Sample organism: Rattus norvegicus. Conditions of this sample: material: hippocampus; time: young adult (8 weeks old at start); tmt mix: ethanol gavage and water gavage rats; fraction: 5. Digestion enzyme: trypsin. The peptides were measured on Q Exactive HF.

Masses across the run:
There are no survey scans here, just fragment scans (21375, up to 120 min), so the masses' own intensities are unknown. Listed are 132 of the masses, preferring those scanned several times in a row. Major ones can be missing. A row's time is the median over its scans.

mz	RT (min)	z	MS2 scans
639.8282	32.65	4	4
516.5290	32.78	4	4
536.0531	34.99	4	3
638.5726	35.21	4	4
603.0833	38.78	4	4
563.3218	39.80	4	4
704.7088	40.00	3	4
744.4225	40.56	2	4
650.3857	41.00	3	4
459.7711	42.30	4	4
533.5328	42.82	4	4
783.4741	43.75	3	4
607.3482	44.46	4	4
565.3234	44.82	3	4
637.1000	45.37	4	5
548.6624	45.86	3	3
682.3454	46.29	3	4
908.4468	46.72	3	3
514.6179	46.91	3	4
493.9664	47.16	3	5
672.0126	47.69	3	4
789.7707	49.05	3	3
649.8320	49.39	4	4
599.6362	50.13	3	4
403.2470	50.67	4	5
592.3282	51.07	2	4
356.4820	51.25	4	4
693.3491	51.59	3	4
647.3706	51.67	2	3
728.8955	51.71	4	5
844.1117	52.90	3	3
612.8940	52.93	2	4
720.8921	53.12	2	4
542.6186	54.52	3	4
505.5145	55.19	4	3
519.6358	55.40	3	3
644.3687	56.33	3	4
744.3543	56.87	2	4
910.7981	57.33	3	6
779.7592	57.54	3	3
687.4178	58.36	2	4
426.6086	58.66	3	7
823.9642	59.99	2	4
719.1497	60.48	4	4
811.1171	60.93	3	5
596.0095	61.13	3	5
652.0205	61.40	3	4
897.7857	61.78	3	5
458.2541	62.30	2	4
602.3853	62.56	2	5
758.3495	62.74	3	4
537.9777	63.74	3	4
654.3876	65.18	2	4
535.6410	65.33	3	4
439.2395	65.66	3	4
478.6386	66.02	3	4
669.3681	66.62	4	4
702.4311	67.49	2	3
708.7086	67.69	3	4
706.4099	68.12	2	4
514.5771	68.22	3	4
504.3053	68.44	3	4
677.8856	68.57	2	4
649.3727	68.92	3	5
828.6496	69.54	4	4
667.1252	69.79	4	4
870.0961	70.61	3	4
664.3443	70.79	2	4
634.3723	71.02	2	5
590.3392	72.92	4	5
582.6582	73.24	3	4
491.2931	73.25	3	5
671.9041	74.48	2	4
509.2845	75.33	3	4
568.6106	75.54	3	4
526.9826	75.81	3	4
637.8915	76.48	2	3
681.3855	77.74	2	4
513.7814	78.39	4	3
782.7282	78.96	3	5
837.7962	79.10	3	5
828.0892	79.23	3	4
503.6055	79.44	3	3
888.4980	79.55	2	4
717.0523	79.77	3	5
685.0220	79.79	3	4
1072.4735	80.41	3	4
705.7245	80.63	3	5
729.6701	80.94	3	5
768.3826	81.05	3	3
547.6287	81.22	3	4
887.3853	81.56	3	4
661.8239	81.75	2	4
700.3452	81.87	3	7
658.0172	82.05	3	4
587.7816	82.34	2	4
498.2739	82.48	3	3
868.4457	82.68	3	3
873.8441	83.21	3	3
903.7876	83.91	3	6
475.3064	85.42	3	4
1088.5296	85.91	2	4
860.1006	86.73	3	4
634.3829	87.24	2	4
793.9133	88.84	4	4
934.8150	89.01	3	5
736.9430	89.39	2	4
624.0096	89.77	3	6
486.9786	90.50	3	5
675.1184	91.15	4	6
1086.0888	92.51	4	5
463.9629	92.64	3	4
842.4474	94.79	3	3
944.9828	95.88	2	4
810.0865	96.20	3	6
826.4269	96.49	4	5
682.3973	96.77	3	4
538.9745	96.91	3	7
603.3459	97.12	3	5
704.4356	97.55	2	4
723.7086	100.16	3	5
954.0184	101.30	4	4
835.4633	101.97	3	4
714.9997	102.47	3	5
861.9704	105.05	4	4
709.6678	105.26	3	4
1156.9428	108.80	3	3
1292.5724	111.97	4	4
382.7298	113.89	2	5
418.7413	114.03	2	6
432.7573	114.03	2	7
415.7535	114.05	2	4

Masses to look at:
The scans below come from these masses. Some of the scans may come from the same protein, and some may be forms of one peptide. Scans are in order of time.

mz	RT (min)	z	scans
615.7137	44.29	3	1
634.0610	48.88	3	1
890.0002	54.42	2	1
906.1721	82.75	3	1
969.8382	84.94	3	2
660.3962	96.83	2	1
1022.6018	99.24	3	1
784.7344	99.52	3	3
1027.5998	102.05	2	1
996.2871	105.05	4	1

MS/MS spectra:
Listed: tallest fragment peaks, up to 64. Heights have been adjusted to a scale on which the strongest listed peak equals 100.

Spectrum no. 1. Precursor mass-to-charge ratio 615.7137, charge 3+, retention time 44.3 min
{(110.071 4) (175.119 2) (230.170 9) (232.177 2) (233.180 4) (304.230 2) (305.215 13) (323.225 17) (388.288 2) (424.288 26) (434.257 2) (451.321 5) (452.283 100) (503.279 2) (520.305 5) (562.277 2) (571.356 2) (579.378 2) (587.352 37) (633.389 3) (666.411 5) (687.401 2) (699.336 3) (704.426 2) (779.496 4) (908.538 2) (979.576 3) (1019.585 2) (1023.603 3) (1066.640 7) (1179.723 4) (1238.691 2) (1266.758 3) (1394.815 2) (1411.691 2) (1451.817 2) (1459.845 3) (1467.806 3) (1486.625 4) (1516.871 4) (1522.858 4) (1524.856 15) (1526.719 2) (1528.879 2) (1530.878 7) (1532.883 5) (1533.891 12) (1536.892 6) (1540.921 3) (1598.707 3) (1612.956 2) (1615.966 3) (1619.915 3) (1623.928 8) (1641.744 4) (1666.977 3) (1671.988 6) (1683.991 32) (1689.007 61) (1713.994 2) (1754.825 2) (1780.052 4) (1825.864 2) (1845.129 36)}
Possible identities:
#1 [+304.2071]-EK[+304.2071]AELSQK[+304.2071] (90%)
Peak annotations: precursor (1845.129); intact tag (305.215); b4 (1066.640); y3 (666.411); y1 (451.321); y4 (779.496); b5 (1179.723); y6 (979.576); b6 (1266.758); b7 (1394.815); b1 (434.257); y2 (579.378); y5 (908.538)

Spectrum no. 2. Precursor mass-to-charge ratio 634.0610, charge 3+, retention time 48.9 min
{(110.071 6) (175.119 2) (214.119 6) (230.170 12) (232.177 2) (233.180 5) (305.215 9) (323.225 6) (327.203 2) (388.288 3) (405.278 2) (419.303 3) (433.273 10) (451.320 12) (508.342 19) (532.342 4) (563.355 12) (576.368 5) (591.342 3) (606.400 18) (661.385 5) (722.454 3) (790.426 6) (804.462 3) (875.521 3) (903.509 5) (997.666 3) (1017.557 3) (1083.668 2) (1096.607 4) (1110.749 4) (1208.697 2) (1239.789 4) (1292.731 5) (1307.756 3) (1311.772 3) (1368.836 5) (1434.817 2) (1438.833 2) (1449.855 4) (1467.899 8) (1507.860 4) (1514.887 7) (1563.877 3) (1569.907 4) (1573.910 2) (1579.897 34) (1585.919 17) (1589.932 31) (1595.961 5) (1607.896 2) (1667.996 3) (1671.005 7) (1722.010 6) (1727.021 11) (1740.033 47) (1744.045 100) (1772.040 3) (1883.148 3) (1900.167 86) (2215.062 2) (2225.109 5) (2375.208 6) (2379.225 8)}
Possible identities:
#1 [+304.2071]-QVEELNK[+304.2071]K[+304.2071] (90%)
Peak annotations: precursor (1900.167); y1 (451.320); b1 (433.273); intact tag (305.215); y7 (1467.899); b4 (790.426); b5 (903.509); y6 (1368.836); b3 (661.385); b7 (1449.855); b2 (532.342); y4 (1110.749); y5 (1239.789); b6 (1017.557); y3 (997.666); a5 (875.521); a1 (405.278)

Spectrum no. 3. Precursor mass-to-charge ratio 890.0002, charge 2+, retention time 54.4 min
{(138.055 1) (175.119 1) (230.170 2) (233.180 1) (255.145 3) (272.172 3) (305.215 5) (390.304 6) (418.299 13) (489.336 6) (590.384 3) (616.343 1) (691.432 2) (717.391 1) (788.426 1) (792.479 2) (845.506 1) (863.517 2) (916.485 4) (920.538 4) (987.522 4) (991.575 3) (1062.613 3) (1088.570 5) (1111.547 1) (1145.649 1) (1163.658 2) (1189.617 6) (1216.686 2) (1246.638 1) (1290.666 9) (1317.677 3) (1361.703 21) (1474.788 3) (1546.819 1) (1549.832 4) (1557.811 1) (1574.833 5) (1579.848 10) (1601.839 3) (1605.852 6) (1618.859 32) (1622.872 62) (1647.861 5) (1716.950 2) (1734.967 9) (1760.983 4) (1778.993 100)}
Possible identities:
#1 [+304.2071]-IATTTAGAATAATTPR (99%)
Peak annotations: precursor (1778.993); y15 (1361.703); b1 (418.299); y14 (1290.666); y13 (1189.617); a1 (390.304); b2 (489.336); y12 (1088.570); intact tag (305.215); y10 (916.485); y11 (987.522); b7 (920.538); b3 (590.384); y2-17 (255.145); b9 (1062.613); y2 (272.172); b8 (991.575); b5 (792.479); b4 (691.432); b6 (863.517); b11-18 (1216.686); b10 (1163.658); y8 (788.426); b6-18 (845.506); y1 (175.119); y7 (717.391); b10-18 (1145.649); y6 (616.343)

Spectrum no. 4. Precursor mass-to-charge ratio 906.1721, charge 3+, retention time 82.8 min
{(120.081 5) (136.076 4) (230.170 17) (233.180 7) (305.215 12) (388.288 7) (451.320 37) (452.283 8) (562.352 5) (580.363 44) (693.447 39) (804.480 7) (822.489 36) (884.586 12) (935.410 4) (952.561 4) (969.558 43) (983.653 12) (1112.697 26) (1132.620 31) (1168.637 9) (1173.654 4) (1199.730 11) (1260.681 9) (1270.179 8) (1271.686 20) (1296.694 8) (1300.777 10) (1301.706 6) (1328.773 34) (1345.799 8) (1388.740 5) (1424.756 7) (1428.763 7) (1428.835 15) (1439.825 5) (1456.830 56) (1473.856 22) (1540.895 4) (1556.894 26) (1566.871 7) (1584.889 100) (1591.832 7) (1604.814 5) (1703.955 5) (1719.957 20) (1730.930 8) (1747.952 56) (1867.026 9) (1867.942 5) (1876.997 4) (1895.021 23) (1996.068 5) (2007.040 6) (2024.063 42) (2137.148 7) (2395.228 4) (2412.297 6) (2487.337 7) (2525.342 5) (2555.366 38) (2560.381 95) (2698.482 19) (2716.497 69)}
Possible identities:
#1 [+304.2071]-FK[+304.2071]VESEQQYFEIEK[+304.2071] (99%)
Peak annotations: b8 (1584.889); precursor (2716.497); b7 (1456.830); b9 (1747.952); y2 (580.363); y5 (969.558); b11 (2024.063); y3 (693.447); y1 (451.320); y4 (822.489); b6 (1328.773); y6 (1132.620); a8 (1556.894); b4 (1112.697); b10 (1895.021); a9 (1719.957); a7 (1428.835); b2 (884.586); intact tag (305.215); b3 (983.653); b5 (1199.730); a6 (1300.777); a10 (1867.026); y7 (1260.681); b1 (452.283); b9-17 (1730.930); y4-18 (804.480); b12 (2137.148); b8-18 (1566.871); b11-17 (2007.040); a11 (1996.068); y8 (1388.740); imm. F (120.081); y10 (1604.814); y2-18 (562.352); b10-18 (1876.997); imm. Y (136.076)

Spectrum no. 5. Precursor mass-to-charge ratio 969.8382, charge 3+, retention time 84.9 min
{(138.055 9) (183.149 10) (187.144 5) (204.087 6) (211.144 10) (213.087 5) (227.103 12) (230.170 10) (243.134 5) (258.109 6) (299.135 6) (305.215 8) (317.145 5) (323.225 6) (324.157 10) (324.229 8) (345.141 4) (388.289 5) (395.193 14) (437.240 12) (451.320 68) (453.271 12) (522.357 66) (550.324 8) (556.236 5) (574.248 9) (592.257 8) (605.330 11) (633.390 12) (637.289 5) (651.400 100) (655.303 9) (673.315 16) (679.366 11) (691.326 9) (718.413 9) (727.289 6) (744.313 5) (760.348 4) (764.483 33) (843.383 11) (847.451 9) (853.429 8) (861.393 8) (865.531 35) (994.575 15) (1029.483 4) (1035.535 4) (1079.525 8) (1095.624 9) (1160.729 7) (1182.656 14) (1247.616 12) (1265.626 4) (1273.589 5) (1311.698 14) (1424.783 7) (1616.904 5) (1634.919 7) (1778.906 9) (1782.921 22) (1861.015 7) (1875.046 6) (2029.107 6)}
Possible identities:
#1 SSTSQTVSTPAPEPIIESTETIEAK[+304.2071] (99%)
Peak annotations: y3 (651.400); y1 (451.320); y2 (522.357); y5 (865.531); y4 (764.483); b7-18 (673.315); y6 (994.575); y8 (1182.656); internal-PAPE (395.193); y9 (1311.698); internal-EPII (453.271); y3-18 (633.390); internal-PE (227.103); internal-PEPI (437.240); internal-PEPIIE (679.366); internal-PAPEPI (605.330); internal-PI (211.144); internal-PI-28 (183.149); internal-PEP (324.157); b6-18 (574.248); y7 (1095.624); b7 (691.326); b6 (592.257); internal-PII (324.229); intact tag (305.215); b9-18 (861.393); internal-PEPII (550.324); y10 (1424.783); y12 (1634.919); y14 (1861.015); internal-TSQ-18 (299.135); y16 (2029.107); b3-18 (258.109); y12-18 (1616.904); internal-IE (243.134); b13 (1273.589); internal-TSQ (317.145); b8-18 (760.348); b11-18 (1029.483); b4-18 (345.141)

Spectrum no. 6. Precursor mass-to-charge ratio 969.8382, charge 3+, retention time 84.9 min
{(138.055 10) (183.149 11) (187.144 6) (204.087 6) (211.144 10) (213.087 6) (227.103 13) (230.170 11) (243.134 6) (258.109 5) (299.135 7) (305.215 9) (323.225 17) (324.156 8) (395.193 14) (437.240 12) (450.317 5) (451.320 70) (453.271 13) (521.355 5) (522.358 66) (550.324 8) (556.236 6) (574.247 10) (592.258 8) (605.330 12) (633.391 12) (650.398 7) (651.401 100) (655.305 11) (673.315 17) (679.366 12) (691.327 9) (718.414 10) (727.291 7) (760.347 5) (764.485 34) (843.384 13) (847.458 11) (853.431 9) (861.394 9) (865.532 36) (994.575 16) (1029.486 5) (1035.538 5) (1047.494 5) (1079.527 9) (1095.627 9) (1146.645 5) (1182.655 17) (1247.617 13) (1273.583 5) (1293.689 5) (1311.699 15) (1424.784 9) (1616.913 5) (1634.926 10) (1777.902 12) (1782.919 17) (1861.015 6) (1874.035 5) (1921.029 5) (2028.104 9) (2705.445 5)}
Same precursor as scan 5 and at about the same time. Recurring here: scan 5's y5, y6, y7, y8, y9, y10, y12 and y14.
Possible identities:
#1 SSTSQTVSTPAPEPIIESTETIEAK[+304.2071] (99%)
Peak annotations: y3 (651.401); y1 (451.320); y2 (522.358); y5 (865.532); y4 (764.485); y8 (1182.655); b7-18 (673.315); y6 (994.575); y9 (1311.699); internal-PAPE (395.193); internal-PE (227.103); internal-EPII (453.271); y3-18 (633.391); internal-PAPEPI (605.330); internal-PEPI (437.240); internal-PEPIIE (679.366); internal-PI-28 (183.149); b6-18 (574.247); internal-PI (211.144); y12 (1634.926); y7 (1095.627); b7 (691.327); b9-18 (861.394); intact tag (305.215); y10 (1424.784); internal-PEP (324.156); internal-PEPII (550.324); b6 (592.258); y14 (1861.015); internal-IE (243.134); b3-18 (258.109); y9-18 (1293.689); b8-18 (760.347); y12-18 (1616.913); b11-18 (1029.486); b13 (1273.583); b11 (1047.494)

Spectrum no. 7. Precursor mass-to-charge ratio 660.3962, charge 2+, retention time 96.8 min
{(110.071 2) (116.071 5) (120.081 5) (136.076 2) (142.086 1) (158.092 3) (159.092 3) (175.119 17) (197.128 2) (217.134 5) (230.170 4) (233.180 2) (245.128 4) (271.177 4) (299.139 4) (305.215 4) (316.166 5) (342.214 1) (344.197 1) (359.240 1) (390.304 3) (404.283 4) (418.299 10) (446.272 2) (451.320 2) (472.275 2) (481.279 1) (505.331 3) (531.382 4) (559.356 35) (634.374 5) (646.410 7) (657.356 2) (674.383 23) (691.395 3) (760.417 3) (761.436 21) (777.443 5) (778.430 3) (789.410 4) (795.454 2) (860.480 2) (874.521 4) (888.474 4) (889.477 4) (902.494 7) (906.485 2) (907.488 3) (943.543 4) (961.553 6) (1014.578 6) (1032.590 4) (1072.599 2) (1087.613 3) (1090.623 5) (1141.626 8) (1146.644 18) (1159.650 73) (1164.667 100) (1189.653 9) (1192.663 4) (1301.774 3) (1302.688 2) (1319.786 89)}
Possible identities:
#1 [+304.2071]-LLDDLSALR (99%)
Peak annotations: precursor (1319.786); y5 (559.356); y6 (674.383); b4 (761.436); y1 (175.119); b1 (418.299); y8 (902.494); b3 (646.410); b7-18 (1014.578); b6 (961.553); b7 (1032.590); y7 (789.410); b6-18 (943.543); b2 (531.382); b5 (874.521); intact tag (305.215); y2-17 (271.177); a1 (390.304); y1-17 (158.092); y4 (446.272); y6-17 (657.356); y3-17 (342.214); y3 (359.240)

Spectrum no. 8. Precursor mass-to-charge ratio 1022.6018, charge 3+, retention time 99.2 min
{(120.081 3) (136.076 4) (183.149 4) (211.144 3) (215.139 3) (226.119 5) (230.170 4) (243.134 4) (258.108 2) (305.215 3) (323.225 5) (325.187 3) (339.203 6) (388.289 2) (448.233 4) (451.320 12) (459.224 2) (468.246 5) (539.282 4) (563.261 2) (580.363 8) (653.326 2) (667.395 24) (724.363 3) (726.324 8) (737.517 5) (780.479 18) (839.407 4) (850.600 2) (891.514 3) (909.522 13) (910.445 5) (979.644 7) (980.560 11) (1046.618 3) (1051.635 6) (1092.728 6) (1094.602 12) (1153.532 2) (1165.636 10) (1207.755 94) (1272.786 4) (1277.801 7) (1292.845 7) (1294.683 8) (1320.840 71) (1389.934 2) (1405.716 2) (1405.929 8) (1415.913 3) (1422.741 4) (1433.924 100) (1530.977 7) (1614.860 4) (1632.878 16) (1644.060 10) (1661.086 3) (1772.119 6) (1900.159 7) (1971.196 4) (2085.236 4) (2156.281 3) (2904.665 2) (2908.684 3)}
Possible identities:
#1 [+304.2071]-K[+304.2071]LELDILPLQEANAELSEK[+304.2071] (99%)
Peak annotations: b7 (1433.924); b5 (1207.755); b6 (1320.840); y3 (667.395); y4 (780.479); y12 (1632.878); y5 (909.522); y1 (451.320); y7 (1094.602); y6 (980.560); b9 (1644.060); y8 (1165.636); a7 (1405.929); y9 (1294.683); y2 (580.363); b8 (1530.977); b3 (979.644); a6 (1292.845); b4 (1092.728); internal-PLQ (339.203); b10 (1772.119); internal-PLQE (468.246); b1 (737.517); y12-18 (1614.860); y10 (1422.741); internal-LE (243.134); internal-PLQEA (539.282); internal-LP-28 (183.149); b7-18 (1415.913); intact tag (305.215); internal-LP (211.144); internal-LE-28 (215.139); y5-18 (891.514); y10-17 (1405.716); internal-PLQEAN (653.326); b2 (850.600); internal-QE (258.108)

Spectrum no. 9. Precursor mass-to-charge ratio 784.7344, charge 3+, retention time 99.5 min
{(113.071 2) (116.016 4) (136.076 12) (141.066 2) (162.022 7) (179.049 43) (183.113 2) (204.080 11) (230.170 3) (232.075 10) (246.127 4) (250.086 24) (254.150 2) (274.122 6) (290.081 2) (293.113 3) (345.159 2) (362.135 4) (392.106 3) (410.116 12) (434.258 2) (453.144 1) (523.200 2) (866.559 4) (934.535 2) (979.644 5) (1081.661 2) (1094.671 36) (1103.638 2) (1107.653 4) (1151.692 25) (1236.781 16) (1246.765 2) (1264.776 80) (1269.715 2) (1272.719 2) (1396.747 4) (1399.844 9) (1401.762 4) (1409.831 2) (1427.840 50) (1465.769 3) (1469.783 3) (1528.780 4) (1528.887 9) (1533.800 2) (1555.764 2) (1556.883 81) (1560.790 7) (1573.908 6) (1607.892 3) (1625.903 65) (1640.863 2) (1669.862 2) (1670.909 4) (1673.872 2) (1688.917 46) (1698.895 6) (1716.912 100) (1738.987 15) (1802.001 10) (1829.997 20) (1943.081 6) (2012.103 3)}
Possible identities:
#1 [+304.2071]-EK[+304.2071]LDGLYEC[+57.0215]ILC[+57.0215]AC[+57.0215] (99%)
Peak annotations: b9 (1716.912); b8 (1556.883); b6 (1264.776); b7 (1427.840); a9 (1688.917); y1 (179.049); b4 (1094.671); b5 (1151.692); y2 (250.086); b10 (1829.997); a6 (1236.781); y3 (410.116); imm. Y (136.076); y2-18 (232.075); a10 (1802.001); a7 (1399.844); a8 (1528.887); b11 (1943.081); internal-C[+57.0215]I (274.122); b9-18 (1698.895); b3 (979.644); internal-C[+57.0215]I-28 (246.127); b2 (866.559); y3-18 (392.106); internal-YE (293.113); b6-18 (1246.765); b1 (434.258); internal-LC[+57.0215]A (345.159); internal-EC[+57.0215] (290.081); b7-18 (1409.831); y4 (523.200); internal-YEC[+57.0215] (453.144)

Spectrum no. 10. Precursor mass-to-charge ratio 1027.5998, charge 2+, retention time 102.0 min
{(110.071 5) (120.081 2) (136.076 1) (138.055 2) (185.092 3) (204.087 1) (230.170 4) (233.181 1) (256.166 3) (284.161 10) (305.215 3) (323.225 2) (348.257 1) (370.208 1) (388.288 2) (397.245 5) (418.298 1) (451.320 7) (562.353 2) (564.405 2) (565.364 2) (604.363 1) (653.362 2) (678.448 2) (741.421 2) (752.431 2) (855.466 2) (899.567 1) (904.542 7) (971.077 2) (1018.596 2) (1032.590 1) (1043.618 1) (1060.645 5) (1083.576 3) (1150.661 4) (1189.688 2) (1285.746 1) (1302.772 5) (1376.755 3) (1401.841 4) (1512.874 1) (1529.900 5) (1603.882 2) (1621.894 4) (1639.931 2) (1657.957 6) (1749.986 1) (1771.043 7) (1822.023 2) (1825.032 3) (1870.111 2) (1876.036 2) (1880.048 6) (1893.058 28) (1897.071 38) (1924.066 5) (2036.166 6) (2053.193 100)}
Possible identities:
#1 [+42.0106]-AAVLQQVLERPELNK[+304.2071] (99%)
Peak annotations: b3 (284.161); y12 (1771.043); y1 (451.320); y5 (904.542); y11 (1657.957); y8 (1302.772); y10 (1529.900); y6 (1060.645); b4 (397.245); b10 (1150.661); y9 (1401.841); intact tag (305.215); b2 (185.092); b12 (1376.755); a3 (256.166); b14 (1603.882); b7 (752.431); y7 (1189.688); y3 (678.448); precursor-18^2 (1018.596); y14^2 (971.077); y13 (1870.111); y2 (565.364); b6 (653.362); y8-17 (1285.746); y6-17 (1043.618); y10-17 (1512.874); internal-LQQ (370.208)

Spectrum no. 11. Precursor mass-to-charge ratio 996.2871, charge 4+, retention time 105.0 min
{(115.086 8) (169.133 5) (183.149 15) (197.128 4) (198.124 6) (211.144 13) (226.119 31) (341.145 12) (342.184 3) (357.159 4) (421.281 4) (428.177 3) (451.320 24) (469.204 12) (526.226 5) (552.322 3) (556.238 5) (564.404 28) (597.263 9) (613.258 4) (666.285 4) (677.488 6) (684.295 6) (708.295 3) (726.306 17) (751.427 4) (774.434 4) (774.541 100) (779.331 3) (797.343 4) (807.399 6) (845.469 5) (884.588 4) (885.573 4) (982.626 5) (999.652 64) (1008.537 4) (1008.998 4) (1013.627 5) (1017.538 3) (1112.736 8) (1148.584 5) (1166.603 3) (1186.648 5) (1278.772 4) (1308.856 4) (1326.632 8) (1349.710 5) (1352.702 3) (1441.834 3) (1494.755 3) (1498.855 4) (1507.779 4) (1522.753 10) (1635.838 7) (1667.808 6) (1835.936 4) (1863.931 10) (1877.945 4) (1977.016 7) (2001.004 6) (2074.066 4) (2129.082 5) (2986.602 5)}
Possible identities:
#1 [+42.0106]-ASPQDQGAPLPLMPDK[+304.2071]EAYGTC[+57.0215]PVLPQPILK[+304.2071] (90%)
Peak annotations: y4 (774.541); y6 (999.652); internal-PQ (226.119); y2 (564.404); y1 (451.320); b7 (726.306); internal-PL-28 (183.149); internal-PL (211.144); internal-PQD (341.145); internal-PQDQ (469.204); internal-PQDQGA (597.263); y7 (1112.736); y3 (677.488); internal-PQ-28 (198.124); internal-PV-28 (169.133); internal-PDK[+304.2071]EA (845.469); y6-17 (982.626); internal-PQDQG (526.226); internal-PV (197.128); y9 (1308.856); y5-17 (885.573); b8 (797.343); internal-PDK[+304.2071]E (774.434); internal-PLPL (421.281); internal-PDK[+304.2071]EAY (1008.537); internal-C[+57.0215]PV (357.159); internal-PLM (342.184); b7-18 (708.295); b8-18 (779.331); internal-SPQD (428.177); internal-PLPLM (552.322)

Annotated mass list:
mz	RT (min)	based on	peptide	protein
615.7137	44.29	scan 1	[+304.2071]-EK[+304.2071]AELSQK[+304.2071]	Numa1
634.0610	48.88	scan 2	[+304.2071]-QVEELNK[+304.2071]K[+304.2071]	Numa1
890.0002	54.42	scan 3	[+304.2071]-IATTTAGAATAATTPR	Numa1
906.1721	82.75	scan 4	[+304.2071]-FK[+304.2071]VESEQQYFEIEK[+304.2071]	Tpr
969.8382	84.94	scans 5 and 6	SSTSQTVSTPAPEPIIESTETIEAK[+304.2071]	Tpr
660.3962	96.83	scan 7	[+304.2071]-LLDDLSALR	Numa1
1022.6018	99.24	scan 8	[+304.2071]-K[+304.2071]LELDILPLQEANAELSEK[+304.2071]	Tpr
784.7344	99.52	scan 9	[+304.2071]-EK[+304.2071]LDGLYEC[+57.0215]ILC[+57.0215]AC[+57.0215]	Sdhb
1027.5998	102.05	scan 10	[+42.0106]-AAVLQQVLERPELNK[+304.2071]	Tpr
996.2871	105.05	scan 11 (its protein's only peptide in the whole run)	[+42.0106]-ASPQDQGAPLPLMPDK[+304.2071]EAYGTC[+57.0215]PVLPQPILK[+304.2071]	Araf (rests on one peptide)

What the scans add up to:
- Scans 1, 2, 3 and 7: 4 peptides of Nuclear mitotic apparatus protein 1 (Numa1, F1LW91). These scans cover residues 638-645, 887-895, 1544-1551 and 2084-2099 of its 2106 residues.
- Scans 4, 5, 6, 8 and 10: 4 peptides of Nucleoprotein TPR (Tpr, F1MA98). These scans cover residues 2-16, 46-59, 645-669 and 1299-1317 of its 2360 residues.